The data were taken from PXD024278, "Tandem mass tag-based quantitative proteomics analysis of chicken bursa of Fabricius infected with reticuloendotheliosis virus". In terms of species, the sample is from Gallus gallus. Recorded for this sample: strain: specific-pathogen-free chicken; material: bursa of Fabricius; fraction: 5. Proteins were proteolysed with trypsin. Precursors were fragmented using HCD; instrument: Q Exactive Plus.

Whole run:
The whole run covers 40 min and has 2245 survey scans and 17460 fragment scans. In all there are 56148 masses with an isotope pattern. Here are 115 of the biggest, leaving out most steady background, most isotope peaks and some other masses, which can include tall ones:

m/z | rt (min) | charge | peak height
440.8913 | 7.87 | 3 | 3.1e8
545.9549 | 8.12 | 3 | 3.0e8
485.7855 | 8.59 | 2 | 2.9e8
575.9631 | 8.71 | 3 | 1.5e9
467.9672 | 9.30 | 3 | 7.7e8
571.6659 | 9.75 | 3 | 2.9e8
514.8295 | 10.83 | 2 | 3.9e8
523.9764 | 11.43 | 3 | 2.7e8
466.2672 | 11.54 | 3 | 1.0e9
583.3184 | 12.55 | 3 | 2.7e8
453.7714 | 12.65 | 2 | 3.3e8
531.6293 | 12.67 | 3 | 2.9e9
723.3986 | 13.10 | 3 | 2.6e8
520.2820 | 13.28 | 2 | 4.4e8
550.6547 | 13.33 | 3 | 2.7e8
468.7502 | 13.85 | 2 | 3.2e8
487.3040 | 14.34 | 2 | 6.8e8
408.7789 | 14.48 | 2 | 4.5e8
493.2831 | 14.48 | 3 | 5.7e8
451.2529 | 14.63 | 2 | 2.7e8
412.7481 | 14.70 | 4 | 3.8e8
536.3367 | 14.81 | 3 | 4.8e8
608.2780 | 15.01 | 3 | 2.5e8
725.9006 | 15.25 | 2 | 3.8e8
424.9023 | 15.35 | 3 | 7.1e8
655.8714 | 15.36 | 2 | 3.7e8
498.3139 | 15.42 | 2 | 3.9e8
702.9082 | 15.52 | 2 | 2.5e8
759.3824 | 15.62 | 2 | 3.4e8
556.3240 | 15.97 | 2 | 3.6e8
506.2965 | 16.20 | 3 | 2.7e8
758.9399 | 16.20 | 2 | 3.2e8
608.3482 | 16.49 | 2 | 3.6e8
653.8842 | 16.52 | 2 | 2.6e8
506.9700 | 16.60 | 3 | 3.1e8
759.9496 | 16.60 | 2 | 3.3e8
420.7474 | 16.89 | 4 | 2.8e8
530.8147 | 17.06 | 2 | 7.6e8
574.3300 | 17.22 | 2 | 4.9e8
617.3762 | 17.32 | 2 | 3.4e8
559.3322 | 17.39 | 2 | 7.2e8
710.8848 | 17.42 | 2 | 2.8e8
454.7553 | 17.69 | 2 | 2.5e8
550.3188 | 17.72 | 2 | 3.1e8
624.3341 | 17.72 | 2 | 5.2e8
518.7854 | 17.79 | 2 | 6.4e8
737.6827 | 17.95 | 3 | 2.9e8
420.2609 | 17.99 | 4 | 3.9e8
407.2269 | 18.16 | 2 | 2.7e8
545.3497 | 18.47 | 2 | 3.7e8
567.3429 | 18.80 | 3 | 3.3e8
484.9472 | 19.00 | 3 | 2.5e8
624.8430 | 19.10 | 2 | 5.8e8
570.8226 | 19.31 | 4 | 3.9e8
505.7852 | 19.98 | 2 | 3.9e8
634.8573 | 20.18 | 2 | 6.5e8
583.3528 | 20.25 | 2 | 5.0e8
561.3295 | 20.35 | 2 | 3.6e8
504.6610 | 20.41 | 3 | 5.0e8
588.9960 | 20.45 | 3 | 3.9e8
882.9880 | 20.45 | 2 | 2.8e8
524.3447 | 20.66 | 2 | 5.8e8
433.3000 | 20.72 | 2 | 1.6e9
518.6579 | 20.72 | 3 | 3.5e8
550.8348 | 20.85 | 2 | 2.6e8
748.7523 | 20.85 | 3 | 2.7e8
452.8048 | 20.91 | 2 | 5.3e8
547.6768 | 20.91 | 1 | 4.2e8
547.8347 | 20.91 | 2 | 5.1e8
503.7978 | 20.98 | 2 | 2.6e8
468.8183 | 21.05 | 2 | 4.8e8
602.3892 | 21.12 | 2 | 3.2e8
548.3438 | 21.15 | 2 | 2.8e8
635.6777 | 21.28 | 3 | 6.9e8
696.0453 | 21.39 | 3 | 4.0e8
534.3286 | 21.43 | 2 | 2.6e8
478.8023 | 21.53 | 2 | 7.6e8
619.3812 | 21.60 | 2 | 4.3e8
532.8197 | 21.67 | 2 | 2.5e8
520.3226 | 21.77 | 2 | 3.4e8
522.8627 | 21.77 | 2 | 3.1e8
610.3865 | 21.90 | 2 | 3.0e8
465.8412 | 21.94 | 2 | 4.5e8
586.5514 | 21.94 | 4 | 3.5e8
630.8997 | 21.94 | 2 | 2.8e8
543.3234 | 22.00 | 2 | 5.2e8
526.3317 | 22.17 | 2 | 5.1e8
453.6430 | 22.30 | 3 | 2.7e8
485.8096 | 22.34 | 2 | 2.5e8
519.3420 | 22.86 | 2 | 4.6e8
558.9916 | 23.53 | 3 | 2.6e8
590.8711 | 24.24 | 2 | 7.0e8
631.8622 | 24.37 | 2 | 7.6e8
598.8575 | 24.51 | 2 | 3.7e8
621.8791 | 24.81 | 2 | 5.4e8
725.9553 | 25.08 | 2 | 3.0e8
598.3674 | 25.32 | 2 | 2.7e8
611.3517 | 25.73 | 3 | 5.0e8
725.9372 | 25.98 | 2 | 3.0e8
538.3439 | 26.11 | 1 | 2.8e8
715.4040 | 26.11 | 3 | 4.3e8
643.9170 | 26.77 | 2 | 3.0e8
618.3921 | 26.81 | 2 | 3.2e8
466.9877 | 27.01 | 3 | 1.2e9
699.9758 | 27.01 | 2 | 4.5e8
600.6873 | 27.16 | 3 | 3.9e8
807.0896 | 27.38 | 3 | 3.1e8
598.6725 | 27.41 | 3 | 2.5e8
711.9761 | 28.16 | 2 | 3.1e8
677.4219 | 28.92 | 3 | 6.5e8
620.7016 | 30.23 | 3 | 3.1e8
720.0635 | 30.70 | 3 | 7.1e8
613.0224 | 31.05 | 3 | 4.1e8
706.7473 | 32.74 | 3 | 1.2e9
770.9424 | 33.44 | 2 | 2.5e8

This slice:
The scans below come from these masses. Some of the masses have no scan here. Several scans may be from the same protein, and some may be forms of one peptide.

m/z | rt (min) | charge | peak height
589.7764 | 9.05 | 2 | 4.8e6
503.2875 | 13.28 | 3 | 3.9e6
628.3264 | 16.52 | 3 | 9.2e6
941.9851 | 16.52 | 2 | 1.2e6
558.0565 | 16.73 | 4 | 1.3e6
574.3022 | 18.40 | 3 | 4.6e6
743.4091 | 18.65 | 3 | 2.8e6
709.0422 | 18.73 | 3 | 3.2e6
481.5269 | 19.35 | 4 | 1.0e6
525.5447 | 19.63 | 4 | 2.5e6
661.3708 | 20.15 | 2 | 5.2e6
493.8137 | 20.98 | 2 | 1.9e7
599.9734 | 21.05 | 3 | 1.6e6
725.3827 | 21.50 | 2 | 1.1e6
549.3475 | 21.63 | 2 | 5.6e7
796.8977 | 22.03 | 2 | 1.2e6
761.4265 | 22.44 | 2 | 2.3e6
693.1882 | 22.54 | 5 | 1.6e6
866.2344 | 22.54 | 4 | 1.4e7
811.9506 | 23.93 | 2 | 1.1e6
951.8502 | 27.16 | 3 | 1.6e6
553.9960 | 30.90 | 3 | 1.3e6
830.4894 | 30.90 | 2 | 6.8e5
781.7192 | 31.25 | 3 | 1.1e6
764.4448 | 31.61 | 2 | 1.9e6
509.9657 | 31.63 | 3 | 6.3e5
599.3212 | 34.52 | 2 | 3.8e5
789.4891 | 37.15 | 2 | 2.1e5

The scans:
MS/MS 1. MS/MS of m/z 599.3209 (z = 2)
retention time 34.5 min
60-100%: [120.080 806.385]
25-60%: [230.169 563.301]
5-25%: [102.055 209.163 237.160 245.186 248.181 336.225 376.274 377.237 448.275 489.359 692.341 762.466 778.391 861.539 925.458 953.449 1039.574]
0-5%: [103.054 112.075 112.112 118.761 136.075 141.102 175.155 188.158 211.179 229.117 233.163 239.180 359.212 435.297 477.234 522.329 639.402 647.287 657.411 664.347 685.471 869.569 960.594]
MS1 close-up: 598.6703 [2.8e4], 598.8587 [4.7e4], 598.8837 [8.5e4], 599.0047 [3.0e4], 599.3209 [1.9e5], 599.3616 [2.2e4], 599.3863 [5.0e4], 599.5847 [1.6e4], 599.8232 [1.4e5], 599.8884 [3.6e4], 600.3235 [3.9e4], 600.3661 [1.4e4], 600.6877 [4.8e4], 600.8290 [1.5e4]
Interpretation: (+229.16)-FADENFIL (firm)
Interpreted peaks:
120.080: immonium F
806.385: b5
563.301: b3
230.169: cleaved tag
925.458: a6
692.341: b4
778.391: a5
953.449: b6
448.275: b2
377.237: b1
245.186: y2
102.055: immonium E
664.347: a4

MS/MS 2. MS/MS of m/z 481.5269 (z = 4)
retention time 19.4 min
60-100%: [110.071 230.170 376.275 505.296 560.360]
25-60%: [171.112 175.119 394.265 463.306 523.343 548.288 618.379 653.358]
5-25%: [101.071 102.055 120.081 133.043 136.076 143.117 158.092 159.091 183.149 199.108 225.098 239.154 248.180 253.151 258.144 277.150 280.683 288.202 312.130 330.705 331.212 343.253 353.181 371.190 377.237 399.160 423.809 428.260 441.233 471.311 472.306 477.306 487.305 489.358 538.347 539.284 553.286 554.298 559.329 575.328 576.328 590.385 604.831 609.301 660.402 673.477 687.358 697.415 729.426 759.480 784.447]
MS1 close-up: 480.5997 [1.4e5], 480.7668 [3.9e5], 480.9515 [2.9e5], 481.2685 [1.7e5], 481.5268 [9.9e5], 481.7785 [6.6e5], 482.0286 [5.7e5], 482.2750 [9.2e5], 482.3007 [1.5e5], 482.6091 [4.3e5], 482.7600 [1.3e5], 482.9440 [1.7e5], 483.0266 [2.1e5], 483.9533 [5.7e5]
Interpretation: (+229.16)-FQLPISSHSHPSK(+229.16) (firm)
Interpreted peaks:
505.296: b2
560.360: y3
110.071: immonium H
230.170: cleaved tag
376.275: y1
618.379: b3
548.288: y8^2
653.358: y10^2
463.306: y2
377.237: b1
120.081: immonium F
225.098: internal-SH
604.831: y9^2
280.683: y3^2
477.306: a2
590.385: a3
784.447: y5
697.415: y4
399.160: internal-SSHS
539.284: y8-H2O^2
609.301: internal-PISSHS
101.071: immonium Q
312.130: internal-SSH

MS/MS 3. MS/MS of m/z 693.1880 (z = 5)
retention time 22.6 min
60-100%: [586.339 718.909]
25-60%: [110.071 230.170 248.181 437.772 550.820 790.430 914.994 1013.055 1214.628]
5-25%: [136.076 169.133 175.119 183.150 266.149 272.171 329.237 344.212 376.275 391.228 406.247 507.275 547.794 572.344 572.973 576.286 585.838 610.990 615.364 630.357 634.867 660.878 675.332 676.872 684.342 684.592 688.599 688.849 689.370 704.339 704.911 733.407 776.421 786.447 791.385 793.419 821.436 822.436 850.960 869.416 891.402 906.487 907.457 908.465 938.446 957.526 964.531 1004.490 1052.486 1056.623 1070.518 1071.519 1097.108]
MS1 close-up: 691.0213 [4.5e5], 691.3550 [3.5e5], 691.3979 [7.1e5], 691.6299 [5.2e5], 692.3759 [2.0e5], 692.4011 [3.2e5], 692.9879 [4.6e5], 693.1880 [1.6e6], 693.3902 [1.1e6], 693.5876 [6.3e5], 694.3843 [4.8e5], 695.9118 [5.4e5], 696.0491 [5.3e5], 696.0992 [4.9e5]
Interpretation: (+229.16)-ESAK(+229.16)PEAPPAPVQEK(+229.16)PLLSEEEIER via the M+1 peak (firm)
Interpreted peaks:
586.339: b7^2
718.909: b10^2
550.820: b6^2
437.772: b4^2
230.170: cleaved tag
914.994: y13^2
1013.055: y15^2
1214.628: y10
634.867: b8^2
175.119: y1
850.960: y12^2
906.487: y13-NH3^2
266.149: internal-APP
891.402: y7
786.447: y11^2
964.531: y14^2
615.364: internal-QEK(+229.16)
1004.490: y8
1097.108: y17^2
675.332: y5

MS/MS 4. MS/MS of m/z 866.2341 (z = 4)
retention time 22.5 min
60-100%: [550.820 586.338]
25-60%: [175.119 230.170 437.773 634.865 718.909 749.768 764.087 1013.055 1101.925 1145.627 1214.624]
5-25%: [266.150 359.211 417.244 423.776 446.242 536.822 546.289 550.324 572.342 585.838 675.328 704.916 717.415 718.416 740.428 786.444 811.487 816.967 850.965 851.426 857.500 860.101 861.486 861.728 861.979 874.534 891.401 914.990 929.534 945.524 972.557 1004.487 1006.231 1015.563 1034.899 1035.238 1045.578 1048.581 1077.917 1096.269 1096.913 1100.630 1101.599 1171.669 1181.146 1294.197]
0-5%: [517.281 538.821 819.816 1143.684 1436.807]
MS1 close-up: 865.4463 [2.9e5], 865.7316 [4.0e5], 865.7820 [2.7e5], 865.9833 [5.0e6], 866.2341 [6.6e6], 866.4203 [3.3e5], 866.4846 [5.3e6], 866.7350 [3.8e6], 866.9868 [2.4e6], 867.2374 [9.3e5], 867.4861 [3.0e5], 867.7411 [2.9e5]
Interpretation: (+229.16)-ESAK(+229.16)PEAPPAPVQEK(+229.16)PLLSEEEIER via the M+1 peak (firm)
Interpreted peaks:
586.338: b7^2
550.820: b6^2
1145.627: y18^2
437.773: b4^2
1214.624: y10
718.909: b10^2
749.768: b15^3
230.170: cleaved tag
1013.055: y15^2
175.119: y1
764.087: y18^3
634.865: b8^2
1171.669: b7
861.728: prec-NH3^4
786.444: y11^2
861.979: prec-NH3^4 13C
1015.563: b22^3
1294.197: y21^2
1181.146: y19^2
1035.238: y24^3 13C
874.534: b4
891.401: y7
417.244: y3
359.211: b1
1096.269: b24^3
1100.630: b6
945.524: b14^2
546.289: y4
1004.487: y8
675.328: y5
1048.581: y16^2
914.990: y13^2
850.965: y12^2
861.486: prec-H2O^4
857.500: b18^3
816.967: b12^2
266.150: internal-APP
1034.899: y24^3
811.487: internal-PVQEK(+229.16)
929.534: b20^3
446.242: b2
1436.807: b10
517.281: b3
819.816: b17^3

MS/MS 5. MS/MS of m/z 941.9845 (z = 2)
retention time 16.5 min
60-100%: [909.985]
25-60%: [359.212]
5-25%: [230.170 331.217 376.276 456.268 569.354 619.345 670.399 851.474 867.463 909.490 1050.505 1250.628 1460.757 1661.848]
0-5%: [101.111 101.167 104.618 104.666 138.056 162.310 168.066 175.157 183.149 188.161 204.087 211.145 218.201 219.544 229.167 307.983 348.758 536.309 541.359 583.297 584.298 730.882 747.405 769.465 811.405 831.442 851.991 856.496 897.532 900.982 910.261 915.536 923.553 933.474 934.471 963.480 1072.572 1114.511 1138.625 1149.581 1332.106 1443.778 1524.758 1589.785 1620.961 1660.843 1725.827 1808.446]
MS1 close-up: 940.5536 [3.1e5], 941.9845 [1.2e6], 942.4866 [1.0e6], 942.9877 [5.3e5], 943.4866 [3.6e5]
Interpretation: (+229.16)-EPITVSSEQM(+15.99)C(+57.02)K(+229.16) (firm)
Interpreted peaks:
909.985: prec-CH4SO^2
359.212: b1
230.170: cleaved tag
331.217: a1
1460.757: y11-CH4SO
1050.505: y7-CH4SO
670.399: b4
569.354: b3
1250.628: y9-CH4SO
456.268: b2
376.276: y1
619.345: y3-CH4SO
769.465: b5
536.309: y2
1524.758: y11
1114.511: y7
1149.581: y8-CH4SO
963.480: y6-CH4SO
541.359: a3
747.405: y4-CH4SO
811.405: y4
856.496: b6
1072.572: b8
933.474: prec-NH3^2

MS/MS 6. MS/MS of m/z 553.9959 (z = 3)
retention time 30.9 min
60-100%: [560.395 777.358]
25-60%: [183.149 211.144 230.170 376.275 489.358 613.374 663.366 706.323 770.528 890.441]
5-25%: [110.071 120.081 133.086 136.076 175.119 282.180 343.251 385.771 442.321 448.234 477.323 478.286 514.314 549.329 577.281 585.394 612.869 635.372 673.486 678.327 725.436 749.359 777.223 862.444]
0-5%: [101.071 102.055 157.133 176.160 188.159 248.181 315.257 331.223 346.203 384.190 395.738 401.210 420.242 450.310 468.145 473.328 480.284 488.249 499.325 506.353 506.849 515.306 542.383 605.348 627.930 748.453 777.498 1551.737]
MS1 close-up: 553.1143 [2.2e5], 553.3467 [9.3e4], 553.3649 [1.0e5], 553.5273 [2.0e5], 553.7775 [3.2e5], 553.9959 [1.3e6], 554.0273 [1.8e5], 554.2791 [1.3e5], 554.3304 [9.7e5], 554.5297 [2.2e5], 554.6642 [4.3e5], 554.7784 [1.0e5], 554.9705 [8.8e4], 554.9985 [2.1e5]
Interpretation: (+229.16)-W(+31.99)EEAIPLALK(+229.16) (good)
Interpreted peaks:
777.358: b4
560.395: y3
376.275: y1
706.323: b3
183.149: internal-IP-CO
489.358: y2
230.170: cleaved tag
770.528: y5
890.441: b5
211.144: internal-IP
673.486: y4
749.359: a4
282.180: internal-AIP
385.771: y5^2
577.281: b2
678.327: a3
862.444: a5
448.234: b1
420.242: a1
102.055: immonium E
542.383: y3-H2O

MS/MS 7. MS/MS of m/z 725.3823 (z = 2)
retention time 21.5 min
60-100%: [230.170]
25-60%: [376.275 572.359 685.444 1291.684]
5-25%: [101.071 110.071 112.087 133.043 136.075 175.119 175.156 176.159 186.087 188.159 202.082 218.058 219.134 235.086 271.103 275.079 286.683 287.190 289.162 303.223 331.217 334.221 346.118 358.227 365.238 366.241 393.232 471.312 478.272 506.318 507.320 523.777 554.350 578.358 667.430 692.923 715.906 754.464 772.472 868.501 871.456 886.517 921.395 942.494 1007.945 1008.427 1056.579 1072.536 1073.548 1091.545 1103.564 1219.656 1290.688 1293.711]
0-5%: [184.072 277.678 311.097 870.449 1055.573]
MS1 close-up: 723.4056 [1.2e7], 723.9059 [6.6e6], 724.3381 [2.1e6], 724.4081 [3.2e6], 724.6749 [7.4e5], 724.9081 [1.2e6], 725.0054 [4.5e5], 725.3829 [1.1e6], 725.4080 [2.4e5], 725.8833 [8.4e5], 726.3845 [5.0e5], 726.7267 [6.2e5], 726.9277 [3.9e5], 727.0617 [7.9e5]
Interpretation: (+229.16)-QITISNC(+57.02)GQLS (firm)
Interpreted peaks:
230.170: cleaved tag
572.359: b3
685.444: b4
772.472: b5
471.312: b2
886.517: b6
358.227: b1
133.043: immonium C(cam)
667.430: b4-H2O
346.118: internal-C(+57.02)GQ
554.350: b3-H2O
754.464: b5-H2O
101.071: immonium Q
868.501: b6-H2O
1103.564: b8
219.134: y2

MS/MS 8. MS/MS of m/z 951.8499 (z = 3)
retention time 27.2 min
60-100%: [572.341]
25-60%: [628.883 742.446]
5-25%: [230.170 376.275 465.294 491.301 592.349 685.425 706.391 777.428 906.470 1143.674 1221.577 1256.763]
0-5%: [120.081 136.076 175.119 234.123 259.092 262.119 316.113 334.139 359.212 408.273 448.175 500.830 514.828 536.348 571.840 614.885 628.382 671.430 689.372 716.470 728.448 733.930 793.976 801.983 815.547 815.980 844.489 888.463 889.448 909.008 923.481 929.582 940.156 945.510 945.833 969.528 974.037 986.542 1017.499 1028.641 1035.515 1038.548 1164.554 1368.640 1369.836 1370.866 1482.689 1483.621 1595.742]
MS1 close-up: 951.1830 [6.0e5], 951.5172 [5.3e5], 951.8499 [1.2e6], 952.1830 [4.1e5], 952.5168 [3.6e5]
Interpretation: (+229.16)-EK(+229.16)VNVDIINFGEEEANTDK(+229.16) via the M+2 peak (firm)
Interpreted peaks:
572.341: b6^2
628.883: b7^2
742.446: b9^2
376.275: y1
685.425: b8^2
230.170: cleaved tag
777.428: y5
1143.674: b6
706.391: y4
1221.577: y9
592.349: y3
906.470: y6
465.294: b4^2
491.301: y2
1256.763: b7
1035.515: y7
815.980: b10^2
514.828: b5^2
1482.689: y11
1368.640: y10
844.489: b11^2
929.582: b4
234.123: internal-NF-CO
909.008: b12^2
120.081: immonium F
1164.554: y8
1369.836: b8
262.119: internal-NF
945.510: prec-NH3^3
1017.499: y7-H2O
733.930: b9-NH3^2
716.470: b2
408.273: b3^2
359.212: b1
888.463: y6-H2O
1028.641: b5
334.139: internal-FGE
259.092: internal-EE
889.448: y6-NH3
316.113: internal-GEE

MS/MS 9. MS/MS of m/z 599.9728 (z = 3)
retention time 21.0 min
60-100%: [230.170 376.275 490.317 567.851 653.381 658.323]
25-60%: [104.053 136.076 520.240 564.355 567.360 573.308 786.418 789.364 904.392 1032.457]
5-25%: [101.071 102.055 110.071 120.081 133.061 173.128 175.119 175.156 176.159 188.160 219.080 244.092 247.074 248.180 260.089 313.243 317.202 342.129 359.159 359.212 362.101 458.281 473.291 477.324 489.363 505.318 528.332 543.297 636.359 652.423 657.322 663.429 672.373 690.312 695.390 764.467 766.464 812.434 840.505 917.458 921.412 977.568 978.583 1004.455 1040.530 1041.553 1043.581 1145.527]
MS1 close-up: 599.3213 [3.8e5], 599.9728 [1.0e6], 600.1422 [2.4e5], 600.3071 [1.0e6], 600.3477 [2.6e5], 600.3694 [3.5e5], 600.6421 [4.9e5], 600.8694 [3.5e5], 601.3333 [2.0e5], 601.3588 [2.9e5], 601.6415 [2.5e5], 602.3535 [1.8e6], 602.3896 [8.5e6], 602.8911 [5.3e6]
Interpretation: (+229.16)-SPEDMDQLYNK(+229.16) (firm)
Interpreted peaks:
658.323: b4
230.170: cleaved tag
376.275: y1
653.381: y3
490.317: y2
104.053: immonium M
136.076: immonium Y
904.392: b6
1032.457: b7
520.240: internal-DQLY
789.364: b5
543.297: b3
317.202: b1
247.074: internal-DM
766.464: y4
244.092: internal-DQ
101.071: immonium Q
102.055: immonium E
1004.455: a7
473.291: y2-NH3
362.101: internal-DMD
219.080: internal-DM-CO
1145.527: b8
636.359: y3-NH3
342.129: internal-PED

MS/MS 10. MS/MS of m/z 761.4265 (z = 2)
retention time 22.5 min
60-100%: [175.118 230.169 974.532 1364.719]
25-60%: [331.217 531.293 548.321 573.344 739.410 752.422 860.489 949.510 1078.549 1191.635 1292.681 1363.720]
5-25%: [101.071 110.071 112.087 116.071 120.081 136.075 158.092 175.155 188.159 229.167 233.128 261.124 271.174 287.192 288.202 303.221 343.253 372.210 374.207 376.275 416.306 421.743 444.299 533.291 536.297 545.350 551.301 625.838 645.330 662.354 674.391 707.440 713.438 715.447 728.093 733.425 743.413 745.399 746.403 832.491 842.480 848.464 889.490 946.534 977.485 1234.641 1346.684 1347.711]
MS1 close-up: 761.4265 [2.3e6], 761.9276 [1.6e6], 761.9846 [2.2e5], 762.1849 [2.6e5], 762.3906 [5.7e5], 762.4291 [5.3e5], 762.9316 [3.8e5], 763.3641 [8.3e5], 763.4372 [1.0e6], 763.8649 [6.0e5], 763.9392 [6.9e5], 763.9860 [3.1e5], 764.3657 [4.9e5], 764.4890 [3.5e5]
Interpretation: (+229.16)-TLETSVNPYLR (firm)
Interpreted peaks:
230.169: cleaved tag
175.118: y1
974.532: b7
331.217: b1
1191.635: y10
949.510: y8
752.422: prec-H2O^2
573.344: b3
1078.549: y9
860.489: b6
548.321: y4
531.293: y4-NH3
303.221: a1
444.299: b2
674.391: b4
271.174: y2-NH3
743.413: b5-H2O
136.075: immonium Y
261.124: internal-PY
848.464: y7
842.480: b6-H2O
645.330: y5-NH3
233.128: internal-PY-CO
662.354: y5
1234.641: b9
158.092: y1-NH3
545.350: a3
288.202: y2
374.207: internal-PYL
946.534: a7
416.306: a2
112.087: immonium R-NH3
832.491: a6

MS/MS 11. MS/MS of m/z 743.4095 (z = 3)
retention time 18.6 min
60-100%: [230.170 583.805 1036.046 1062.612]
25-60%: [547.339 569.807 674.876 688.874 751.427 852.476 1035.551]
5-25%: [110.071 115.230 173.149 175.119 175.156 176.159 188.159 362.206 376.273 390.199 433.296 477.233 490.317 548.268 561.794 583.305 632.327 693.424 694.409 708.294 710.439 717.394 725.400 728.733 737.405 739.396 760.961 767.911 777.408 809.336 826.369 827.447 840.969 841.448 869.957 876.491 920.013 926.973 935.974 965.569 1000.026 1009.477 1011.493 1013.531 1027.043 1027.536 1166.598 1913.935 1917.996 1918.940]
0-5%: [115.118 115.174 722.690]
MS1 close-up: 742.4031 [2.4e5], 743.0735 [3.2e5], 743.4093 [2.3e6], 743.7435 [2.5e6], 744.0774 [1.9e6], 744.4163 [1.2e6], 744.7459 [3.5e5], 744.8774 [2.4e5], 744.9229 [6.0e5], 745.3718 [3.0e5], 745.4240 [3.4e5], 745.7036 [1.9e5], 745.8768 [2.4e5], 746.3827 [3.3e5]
Interpretation: (+229.16)-C(+57.02)SAC(+57.02)TK(+229.16)PITGFGGGK(+229.16) (firm)
Interpreted peaks:
230.170: cleaved tag
583.805: b6^2
1062.612: y9
852.476: y7
751.427: y6
547.339: y4
688.874: b8^2
390.199: b1
739.396: b9^2
694.409: y5
920.013: y14^2
710.439: y10^2
490.317: y3
376.273: y1
737.405: prec-H2O^3
767.911: b10^2
841.448: b11^2
1166.598: b6
362.206: a1
477.233: b2
840.969: y12^2
708.294: b4
433.296: y2
548.268: b3
876.491: y13^2
869.957: b12^2
632.327: b7^2
965.569: y8
760.961: y11^2
926.973: b14^2

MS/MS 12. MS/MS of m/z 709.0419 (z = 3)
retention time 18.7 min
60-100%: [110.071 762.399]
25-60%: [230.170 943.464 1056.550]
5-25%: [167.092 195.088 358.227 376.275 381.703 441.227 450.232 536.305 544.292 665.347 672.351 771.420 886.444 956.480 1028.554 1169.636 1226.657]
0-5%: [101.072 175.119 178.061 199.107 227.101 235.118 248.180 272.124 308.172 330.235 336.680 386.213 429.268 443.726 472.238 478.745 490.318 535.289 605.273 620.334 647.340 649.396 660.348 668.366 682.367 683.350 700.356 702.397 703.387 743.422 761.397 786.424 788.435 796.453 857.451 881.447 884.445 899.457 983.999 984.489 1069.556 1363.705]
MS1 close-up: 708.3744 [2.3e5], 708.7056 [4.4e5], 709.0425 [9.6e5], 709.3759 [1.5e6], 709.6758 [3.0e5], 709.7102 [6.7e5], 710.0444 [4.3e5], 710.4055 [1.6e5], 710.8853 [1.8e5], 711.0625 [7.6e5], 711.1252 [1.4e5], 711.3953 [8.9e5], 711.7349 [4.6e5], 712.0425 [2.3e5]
Interpretation: (+229.16)-QADQVDGLIGHPEC(+57.02)K(+229.16) (firm)
Interpreted peaks:
762.399: y4
110.071: immonium H
943.464: b7
230.170: cleaved tag
1056.550: b8
536.305: y2
672.351: b4
1226.657: b10
544.292: b3
886.444: b6
167.092: internal-GH-CO
381.703: y4^2
665.347: y3
376.275: y1
1169.636: b9
1028.554: a8
956.480: y6
441.227: y5-H2O^2
195.088: internal-GH
358.227: b1
771.420: b5
450.232: y5^2
429.268: b2
682.367: b11^2
620.334: y9^2
227.101: internal-PE
478.745: y6^2
199.107: internal-PE-CO
235.118: internal-HP
899.457: y5
535.289: y7^2
1069.556: y7
308.172: internal-IGH
647.340: y3-H2O
881.447: y5-H2O
1363.705: b11
101.072: immonium Q
272.124: internal-VDG
743.422: a5
330.235: a1
884.445: y14^2

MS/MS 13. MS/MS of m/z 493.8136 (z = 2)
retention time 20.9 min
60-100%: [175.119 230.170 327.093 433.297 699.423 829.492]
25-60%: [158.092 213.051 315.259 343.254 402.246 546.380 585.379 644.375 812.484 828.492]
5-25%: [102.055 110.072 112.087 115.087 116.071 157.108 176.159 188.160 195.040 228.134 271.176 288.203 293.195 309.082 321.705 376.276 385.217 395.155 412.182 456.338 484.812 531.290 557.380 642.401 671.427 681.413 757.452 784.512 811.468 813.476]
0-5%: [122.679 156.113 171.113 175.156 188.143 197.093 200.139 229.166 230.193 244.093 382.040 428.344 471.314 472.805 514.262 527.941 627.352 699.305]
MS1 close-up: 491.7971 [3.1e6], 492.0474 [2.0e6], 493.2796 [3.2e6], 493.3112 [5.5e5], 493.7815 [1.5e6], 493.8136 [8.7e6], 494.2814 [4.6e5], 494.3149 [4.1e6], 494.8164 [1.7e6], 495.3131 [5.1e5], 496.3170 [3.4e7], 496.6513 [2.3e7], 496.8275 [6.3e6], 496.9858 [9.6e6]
Interpretation: (+229.16)-LLEGGLR (speculative); or (+229.16)-LLGEGLR (speculative)
Two adjacent residues could be the other way round.
Interpreted peaks for the first candidate:
230.170: cleaved tag
699.423: b5
175.119: y1
402.246: y4
343.254: b1
585.379: b3
644.375: y6
158.092: y1-NH3
315.259: a1
456.338: b2
112.087: immonium R-NH3
642.401: b4
531.290: y5
271.176: y2-NH3
385.217: y4-NH3
288.203: y2
671.427: a5
484.812: prec-H2O^2
557.380: a3
102.055: immonium E
681.413: b5-H2O
157.108: y1-H2O
228.134: internal-GGL
627.352: y6-NH3
428.344: a2
244.093: internal-EGG
514.262: y5-NH3

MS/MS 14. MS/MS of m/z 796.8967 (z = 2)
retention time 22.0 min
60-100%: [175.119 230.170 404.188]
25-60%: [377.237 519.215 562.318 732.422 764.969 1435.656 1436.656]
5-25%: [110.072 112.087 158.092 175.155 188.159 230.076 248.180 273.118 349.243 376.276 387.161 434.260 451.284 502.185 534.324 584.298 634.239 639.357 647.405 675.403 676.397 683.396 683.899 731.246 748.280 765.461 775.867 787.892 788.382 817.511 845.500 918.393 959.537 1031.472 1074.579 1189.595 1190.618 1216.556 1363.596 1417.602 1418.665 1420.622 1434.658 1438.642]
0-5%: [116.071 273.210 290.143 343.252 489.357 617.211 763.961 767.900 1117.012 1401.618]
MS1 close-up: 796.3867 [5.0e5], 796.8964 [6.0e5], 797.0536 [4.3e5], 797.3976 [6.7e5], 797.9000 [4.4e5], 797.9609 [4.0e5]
Interpretation: (+229.16)-FGQLGLNDDNDR (firm)
Interpreted peaks:
175.119: y1
230.170: cleaved tag
404.188: y3
562.318: b3
519.215: y4
732.422: b5
377.237: b1
349.243: a1
1216.556: y11
675.403: b4
1418.665: b11
788.382: prec-NH3^2
1074.579: b8
534.324: a3
434.260: b2
1189.595: b9
918.393: y8
647.405: a4
1031.472: y9
845.500: b6
158.092: y1-NH3
387.161: y3-NH3
817.511: a6
273.118: y2-NH3
787.892: prec-H2O^2
112.087: immonium R-NH3
230.076: internal-ND
959.537: b7
731.246: y6-NH3
634.239: y5
748.280: y6
502.185: y4-NH3
290.143: y2
617.211: y5-NH3

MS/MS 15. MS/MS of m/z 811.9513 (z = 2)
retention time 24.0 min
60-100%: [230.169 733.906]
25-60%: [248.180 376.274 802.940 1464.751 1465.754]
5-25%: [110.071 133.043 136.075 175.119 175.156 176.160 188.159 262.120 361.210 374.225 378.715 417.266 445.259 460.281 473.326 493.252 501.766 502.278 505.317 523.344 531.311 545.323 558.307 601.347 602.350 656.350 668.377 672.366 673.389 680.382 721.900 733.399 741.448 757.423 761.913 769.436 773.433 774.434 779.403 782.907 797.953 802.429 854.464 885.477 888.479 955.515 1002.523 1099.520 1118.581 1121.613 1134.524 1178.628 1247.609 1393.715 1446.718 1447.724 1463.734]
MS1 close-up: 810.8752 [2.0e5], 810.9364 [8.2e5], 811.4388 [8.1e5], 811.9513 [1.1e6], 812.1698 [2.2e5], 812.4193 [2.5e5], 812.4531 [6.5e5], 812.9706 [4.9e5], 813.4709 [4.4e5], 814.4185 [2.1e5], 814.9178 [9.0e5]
Interpretation: (+229.16)-GSAGPGLWYEK(+229.16) (firm)
Interpreted peaks:
230.169: cleaved tag
376.274: y1
802.940: prec-H2O^2
136.075: immonium Y
668.377: y3
505.317: y2
502.278: b4
769.436: b7
854.464: y4
374.225: b2
445.259: b3
1121.613: y7
955.515: b8
1247.609: b10
656.350: b6
417.266: a3
1118.581: b9
1178.628: y8

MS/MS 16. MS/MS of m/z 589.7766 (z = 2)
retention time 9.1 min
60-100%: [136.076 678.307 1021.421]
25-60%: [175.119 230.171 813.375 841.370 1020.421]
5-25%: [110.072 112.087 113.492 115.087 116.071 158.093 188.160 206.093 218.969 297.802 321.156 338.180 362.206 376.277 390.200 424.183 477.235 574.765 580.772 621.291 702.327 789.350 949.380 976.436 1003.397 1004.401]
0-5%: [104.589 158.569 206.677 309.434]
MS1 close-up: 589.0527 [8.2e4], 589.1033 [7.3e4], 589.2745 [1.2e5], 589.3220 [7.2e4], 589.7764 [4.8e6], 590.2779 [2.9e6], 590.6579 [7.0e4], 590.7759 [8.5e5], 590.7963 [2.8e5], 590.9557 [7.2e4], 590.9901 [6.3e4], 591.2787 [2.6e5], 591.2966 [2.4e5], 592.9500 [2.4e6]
Interpretation: (+229.16)-C(+57.02)SSGGYYR (firm)
Interpreted peaks:
136.076: immonium Y
678.307: b5
841.370: b6
175.119: y1
230.171: cleaved tag
813.375: a6
390.200: b1
321.156: y2-NH3
789.350: y7
158.093: y1-NH3
362.206: a1
621.291: b4
580.772: prec-H2O^2
702.327: y6
477.235: b2
338.180: y2
112.087: immonium R-NH3

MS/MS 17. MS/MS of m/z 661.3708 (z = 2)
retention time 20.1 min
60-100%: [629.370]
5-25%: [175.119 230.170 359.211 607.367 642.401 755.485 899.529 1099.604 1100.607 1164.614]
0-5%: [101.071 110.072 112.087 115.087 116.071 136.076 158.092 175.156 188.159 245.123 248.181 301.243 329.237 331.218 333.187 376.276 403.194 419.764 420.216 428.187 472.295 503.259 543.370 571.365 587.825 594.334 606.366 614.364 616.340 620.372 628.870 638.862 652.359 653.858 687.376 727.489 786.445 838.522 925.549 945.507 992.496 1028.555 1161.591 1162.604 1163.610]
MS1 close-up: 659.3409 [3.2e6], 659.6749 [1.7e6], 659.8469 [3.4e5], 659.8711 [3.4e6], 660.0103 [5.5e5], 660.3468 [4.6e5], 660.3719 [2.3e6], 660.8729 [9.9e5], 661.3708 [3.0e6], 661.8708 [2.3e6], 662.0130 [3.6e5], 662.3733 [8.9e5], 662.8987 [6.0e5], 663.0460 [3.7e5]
Interpretation: (+229.16)-ELVALM(+15.99)SASR (firm)
Interpreted peaks:
629.370: prec-CH4SO^2
230.170: cleaved tag
175.119: y1
642.401: b4
755.485: b5
359.211: b1
899.529: y9-CH4SO
472.295: b2
571.365: b3
331.218: a1
543.370: a3
245.123: y2-NH3
687.376: y7-CH4SO
786.445: y8-CH4SO
158.092: y1-NH3
838.522: b6-CH4SO
727.489: a5
652.359: prec-H2O^2
945.507: y9-H2O
420.216: y4
112.087: immonium R-NH3
503.259: y5-CH4SO
616.340: y6-CH4SO
403.194: y4-NH3
333.187: y3
925.549: b7-CH4SO

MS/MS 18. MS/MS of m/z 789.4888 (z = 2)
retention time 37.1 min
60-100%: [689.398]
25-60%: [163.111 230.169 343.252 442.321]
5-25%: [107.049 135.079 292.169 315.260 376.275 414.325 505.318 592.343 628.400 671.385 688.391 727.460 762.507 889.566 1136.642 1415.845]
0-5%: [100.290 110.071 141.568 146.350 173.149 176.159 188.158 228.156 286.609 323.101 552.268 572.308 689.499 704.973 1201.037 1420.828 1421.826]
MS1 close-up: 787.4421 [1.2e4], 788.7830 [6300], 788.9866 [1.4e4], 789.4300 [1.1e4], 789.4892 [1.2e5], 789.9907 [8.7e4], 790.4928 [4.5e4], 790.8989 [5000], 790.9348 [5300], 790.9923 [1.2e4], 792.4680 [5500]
Interpretation: no peptide assigned

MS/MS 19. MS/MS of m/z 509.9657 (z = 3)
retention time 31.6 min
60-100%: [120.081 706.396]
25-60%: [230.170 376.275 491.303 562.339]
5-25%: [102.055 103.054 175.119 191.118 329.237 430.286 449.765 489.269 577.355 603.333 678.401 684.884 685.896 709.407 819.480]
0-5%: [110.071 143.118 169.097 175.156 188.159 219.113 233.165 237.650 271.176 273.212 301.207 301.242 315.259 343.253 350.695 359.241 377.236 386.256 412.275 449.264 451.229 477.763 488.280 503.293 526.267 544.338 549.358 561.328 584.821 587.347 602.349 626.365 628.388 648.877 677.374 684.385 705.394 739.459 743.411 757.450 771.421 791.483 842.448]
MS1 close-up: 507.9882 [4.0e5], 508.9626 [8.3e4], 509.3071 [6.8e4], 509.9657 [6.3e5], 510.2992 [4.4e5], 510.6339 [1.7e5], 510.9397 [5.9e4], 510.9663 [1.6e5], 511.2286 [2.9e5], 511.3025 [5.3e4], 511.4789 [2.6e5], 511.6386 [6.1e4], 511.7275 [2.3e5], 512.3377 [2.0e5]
Interpretation: (+229.16)-VTFELFADK(+229.16) (firm)
Interpreted peaks:
120.081: immonium F
706.396: b4
562.339: y3
376.275: y1
230.170: cleaved tag
491.303: y2
819.480: b5
577.355: b3
430.286: b2
678.401: a4
709.407: y4
329.237: b1
102.055: immonium E
191.118: internal-FA-CO
549.358: a3
791.483: a5
301.242: a1
219.113: internal-FA
412.275: b2-H2O

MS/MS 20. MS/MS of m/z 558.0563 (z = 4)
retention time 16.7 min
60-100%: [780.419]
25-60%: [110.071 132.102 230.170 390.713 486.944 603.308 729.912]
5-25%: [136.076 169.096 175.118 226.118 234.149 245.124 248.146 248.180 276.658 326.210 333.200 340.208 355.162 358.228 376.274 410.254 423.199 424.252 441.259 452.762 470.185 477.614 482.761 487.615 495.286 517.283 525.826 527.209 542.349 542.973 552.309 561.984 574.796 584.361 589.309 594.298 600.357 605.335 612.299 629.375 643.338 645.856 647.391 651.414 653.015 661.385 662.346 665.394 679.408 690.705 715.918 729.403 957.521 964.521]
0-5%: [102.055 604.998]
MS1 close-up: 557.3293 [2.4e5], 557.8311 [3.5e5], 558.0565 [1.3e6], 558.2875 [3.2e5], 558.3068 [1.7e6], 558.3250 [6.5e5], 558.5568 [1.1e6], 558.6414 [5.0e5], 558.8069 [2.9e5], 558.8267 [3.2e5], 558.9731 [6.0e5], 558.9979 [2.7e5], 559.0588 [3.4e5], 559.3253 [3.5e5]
Interpretation: (+229.16)-QHGLDPSK(+229.16)HPAGEN(+0.98)GIL (good)
Interpreted peaks:
780.419: b5
132.102: y1
230.170: cleaved tag
729.912: b9^2
110.071: immonium H
390.713: b5^2
486.944: b9^3
662.346: b15^3
661.385: b8^2
679.408: internal-PSK(+229.16)H
358.228: b1
643.338: b14^3
527.209: internal-PAGEN(+0.98)G
276.658: b3^2
248.146: b2^2
552.309: b3
495.286: b2
470.185: internal-PAGEN(+0.98)
605.335: b13^3 13C
355.162: internal-PAGE
542.973: b11^3
169.096: internal-PA
647.391: b4-H2O
423.199: internal-HGLD
542.349: internal-PSK(+229.16)
441.259: b8^3
561.984: b12^3
665.394: b4
226.118: internal-PAG
333.200: b4^2
482.761: b7^2
604.998: b13^3
102.055: immonium E

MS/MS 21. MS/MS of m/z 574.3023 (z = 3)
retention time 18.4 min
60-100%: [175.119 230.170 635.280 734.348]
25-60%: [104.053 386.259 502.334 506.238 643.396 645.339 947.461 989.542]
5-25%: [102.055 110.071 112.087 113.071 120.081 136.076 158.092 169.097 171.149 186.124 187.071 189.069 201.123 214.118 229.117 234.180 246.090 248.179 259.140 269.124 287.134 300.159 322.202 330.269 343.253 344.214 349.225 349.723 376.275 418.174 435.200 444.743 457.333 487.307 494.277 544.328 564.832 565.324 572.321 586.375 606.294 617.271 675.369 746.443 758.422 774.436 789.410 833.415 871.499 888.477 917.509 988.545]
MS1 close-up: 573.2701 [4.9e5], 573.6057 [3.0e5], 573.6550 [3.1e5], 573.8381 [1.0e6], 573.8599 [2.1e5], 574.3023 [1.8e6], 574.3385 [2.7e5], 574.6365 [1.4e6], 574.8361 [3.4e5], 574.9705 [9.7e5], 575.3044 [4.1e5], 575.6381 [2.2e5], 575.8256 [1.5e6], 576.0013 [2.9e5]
Interpretation: VK(+229.16)EGMNVVEAMER (firm)
Interpreted peaks:
734.348: y6
230.170: cleaved tag
175.119: y1
635.280: y5
506.238: y4
104.053: immonium M
643.396: b4
947.461: y8
457.333: b2
833.415: y7
186.124: internal-NV-CO
888.477: b6
774.436: b5
544.328: internal-K(+229.16)EG
586.375: b3
746.443: a5
158.092: y1-NH3
617.271: y5-H2O
435.200: y3
444.743: b6^2
102.055: immonium E
487.307: internal-K(+229.16)E
214.118: internal-NV
287.134: y2-NH3
112.087: immonium R-NH3
675.369: internal-K(+229.16)EGM
229.117: internal-VE
187.071: internal-EG
246.090: internal-MN
418.174: y3-NH3
494.277: b7^2
201.123: internal-VE-CO
189.069: internal-GM
322.202: b4^2

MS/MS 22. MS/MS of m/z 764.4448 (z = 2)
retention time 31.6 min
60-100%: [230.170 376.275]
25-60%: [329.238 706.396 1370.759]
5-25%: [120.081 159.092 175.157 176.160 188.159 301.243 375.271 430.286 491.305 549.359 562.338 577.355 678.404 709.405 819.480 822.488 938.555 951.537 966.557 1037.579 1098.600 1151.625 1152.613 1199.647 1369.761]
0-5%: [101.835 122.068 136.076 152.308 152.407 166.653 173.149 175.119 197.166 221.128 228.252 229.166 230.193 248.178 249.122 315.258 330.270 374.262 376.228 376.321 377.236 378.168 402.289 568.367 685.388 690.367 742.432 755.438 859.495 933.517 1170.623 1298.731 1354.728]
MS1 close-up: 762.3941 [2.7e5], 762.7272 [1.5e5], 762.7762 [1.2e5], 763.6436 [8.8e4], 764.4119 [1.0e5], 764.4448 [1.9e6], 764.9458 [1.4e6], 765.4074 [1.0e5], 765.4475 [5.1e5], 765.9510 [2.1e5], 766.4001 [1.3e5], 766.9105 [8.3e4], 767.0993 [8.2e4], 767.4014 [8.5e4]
The same neutral mass as scan 19, at another charge and at about the same time. The peaks in common include scan 19's b2, b3, b4, b5, y1, y2, y3 and y4.
Interpretation: (+229.16)-VTFELFADK(+229.16) (firm)
Interpreted peaks:
230.170: cleaved tag
376.275: y1
706.396: b4
329.238: b1
1152.613: b8
301.243: a1
819.480: b5
1199.647: y8
430.286: b2
709.405: y4
562.338: y3
822.488: y5
491.305: y2
1098.600: y7
951.537: y6
966.557: b6
120.081: immonium F
577.355: b3
1037.579: b7
678.404: a4
549.359: a3
938.555: a6
755.438: prec-H2O^2
933.517: y6-H2O
402.289: a2
221.128: internal-TF-CO
378.168: internal-TFE
249.122: internal-TF

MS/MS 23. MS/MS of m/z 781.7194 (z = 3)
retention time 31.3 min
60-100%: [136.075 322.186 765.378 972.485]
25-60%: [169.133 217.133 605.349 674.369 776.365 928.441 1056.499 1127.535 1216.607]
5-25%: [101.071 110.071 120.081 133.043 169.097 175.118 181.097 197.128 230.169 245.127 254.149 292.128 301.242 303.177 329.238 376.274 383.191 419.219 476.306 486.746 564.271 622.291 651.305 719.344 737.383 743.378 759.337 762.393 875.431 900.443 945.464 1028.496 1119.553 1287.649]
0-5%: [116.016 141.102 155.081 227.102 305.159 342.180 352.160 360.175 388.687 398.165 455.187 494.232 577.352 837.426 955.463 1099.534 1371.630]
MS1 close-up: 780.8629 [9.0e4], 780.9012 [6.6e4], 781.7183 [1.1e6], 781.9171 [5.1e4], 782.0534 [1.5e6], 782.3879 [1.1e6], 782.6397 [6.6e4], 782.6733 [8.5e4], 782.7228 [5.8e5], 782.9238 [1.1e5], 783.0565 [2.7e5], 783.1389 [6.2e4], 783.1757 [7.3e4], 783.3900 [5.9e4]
Interpretation: (+229.16)-VFEC(+57.02)YQAPFPVGPGAGDFR (firm)
Interpreted peaks:
136.075: immonium Y
322.186: y2
765.378: b4
972.485: y10
776.365: y8
1216.607: y12
1056.499: b6
605.349: b3
217.133: internal-PF-CO
169.133: internal-PV-CO
1127.535: b7
928.441: b5
719.344: y7
230.169: cleaved tag
245.127: internal-PF
120.081: immonium F
476.306: b2
737.383: a4
329.238: b1
101.071: immonium Q
875.431: y9
133.043: immonium C(cam)
486.746: y10^2
900.443: a5
197.128: internal-PV
175.118: y1
292.128: internal-YQ
254.149: internal-PVG
1119.553: y11
1287.649: y13
301.242: a1
169.097: internal-AP
759.337: y8-NH3
622.291: y6
155.081: internal-GP
398.165: internal-PGAGD
342.180: internal-PFP
305.159: y2-NH3
388.687: y8^2
494.232: y4
141.102: internal-AP-CO
360.175: y7^2
955.463: y10-NH3
577.352: a3
1099.534: a7

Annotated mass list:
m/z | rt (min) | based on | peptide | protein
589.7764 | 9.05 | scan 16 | (+229.16)-C(+57.02)SSGGYYR | APIP
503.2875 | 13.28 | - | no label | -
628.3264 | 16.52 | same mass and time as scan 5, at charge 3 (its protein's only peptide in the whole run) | (+229.16)-EPITVSSEQM(+15.99)C(+57.02)K(+229.16) | CA2 (rests on one peptide)
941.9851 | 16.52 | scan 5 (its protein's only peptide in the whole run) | (+229.16)-EPITVSSEQM(+15.99)C(+57.02)K(+229.16) | CA2 (rests on one peptide)
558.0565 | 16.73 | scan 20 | (+229.16)-QHGLDPSK(+229.16)HPAGEN(+0.98)GIL | APIP
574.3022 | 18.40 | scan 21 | VK(+229.16)EGMNVVEAMER | Peptidyl-prolyl cis-trans isomerase (D0EKR3)
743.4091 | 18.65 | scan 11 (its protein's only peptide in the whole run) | (+229.16)-C(+57.02)SAC(+57.02)TK(+229.16)PITGFGGGK(+229.16) | FHL3 (rests on one peptide)
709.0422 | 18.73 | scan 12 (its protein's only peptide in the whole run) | (+229.16)-QADQVDGLIGHPEC(+57.02)K(+229.16) | ATP11C (rests on one peptide)
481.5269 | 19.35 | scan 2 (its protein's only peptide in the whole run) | (+229.16)-FQLPISSHSHPSK(+229.16) | PIK3R4 (rests on one peptide)
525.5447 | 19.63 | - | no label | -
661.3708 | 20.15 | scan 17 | (+229.16)-ELVALM(+15.99)SASR | Leukotriene A(4) hydrolase (Q5ZJJ6)
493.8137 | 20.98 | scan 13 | (+229.16)-LLEGGLR (only a guess) | -
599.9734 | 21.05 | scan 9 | (+229.16)-SPEDMDQLYNK(+229.16) | TSEN2
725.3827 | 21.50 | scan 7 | (+229.16)-QITISNC(+57.02)GQLS | Peptidyl-prolyl cis-trans isomerase (D0EKR3)
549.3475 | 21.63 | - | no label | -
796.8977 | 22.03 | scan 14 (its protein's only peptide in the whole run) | (+229.16)-FGQLGLNDDNDR | HERC4 (rests on one peptide)
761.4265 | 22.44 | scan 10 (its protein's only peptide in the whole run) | (+229.16)-TLETSVNPYLR | C17orf75 (rests on one peptide)
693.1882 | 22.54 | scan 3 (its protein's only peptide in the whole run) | (+229.16)-ESAK(+229.16)PEAPPAPVQEK(+229.16)PLLSEEEIER via the M+1 peak | EIF4G3 (rests on one peptide)
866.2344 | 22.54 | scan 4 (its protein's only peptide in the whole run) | (+229.16)-ESAK(+229.16)PEAPPAPVQEK(+229.16)PLLSEEEIER via the M+1 peak | EIF4G3 (rests on one peptide)
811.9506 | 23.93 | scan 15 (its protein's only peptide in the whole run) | (+229.16)-GSAGPGLWYEK(+229.16) | MRM3 (rests on one peptide)
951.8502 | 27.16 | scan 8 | (+229.16)-EK(+229.16)VNVDIINFGEEEANTDK(+229.16) via the M+2 peak | 26S proteasome non-ATPase regulatory subunit 4 (Q5ZI14)
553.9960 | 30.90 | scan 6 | (+229.16)-W(+31.99)EEAIPLALK(+229.16) | Leukotriene A(4) hydrolase (Q5ZJJ6)
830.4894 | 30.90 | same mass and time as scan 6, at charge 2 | (+229.16)-W(+31.99)EEAIPLALK(+229.16) | Leukotriene A(4) hydrolase (Q5ZJJ6)
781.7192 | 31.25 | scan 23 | (+229.16)-VFEC(+57.02)YQAPFPVGPGAGDFR | TSEN2
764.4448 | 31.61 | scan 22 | (+229.16)-VTFELFADK(+229.16) | Peptidyl-prolyl cis-trans isomerase (D0EKR3)
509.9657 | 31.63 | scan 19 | (+229.16)-VTFELFADK(+229.16) | Peptidyl-prolyl cis-trans isomerase (D0EKR3)
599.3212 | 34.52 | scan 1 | (+229.16)-FADENFIL | Peptidyl-prolyl cis-trans isomerase (D0EKR3)
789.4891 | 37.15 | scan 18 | no label | -

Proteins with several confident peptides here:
- Scans 1, 7, 19, 21 and 22: 4 peptides of Peptidyl-prolyl cis-trans isomerase (D0EKR3). These scans cover residues 20-28, 83-90, 132-144 and 155-165 of its 165 residues.
- Scans 6 and 17: 2 peptides of Leukotriene A(4) hydrolase (RCJMB04_17k12, Q5ZJJ6). These scans cover residues 166-175 and 548-557 of its 612 residues.
- Scans 9 and 23: 2 peptides of tRNA-splicing endonuclease subunit Sen2 (TSEN2, Q5ZIN2). These scans cover residues 15-33 and 48-58 of its 461 residues.
- Scans 16 and 20: 2 peptides of Methylthioribulose-1-phosphate dehydratase (APIP, Q5ZLP2). These scans cover residues 147-154 and 226-242 of its 242 residues.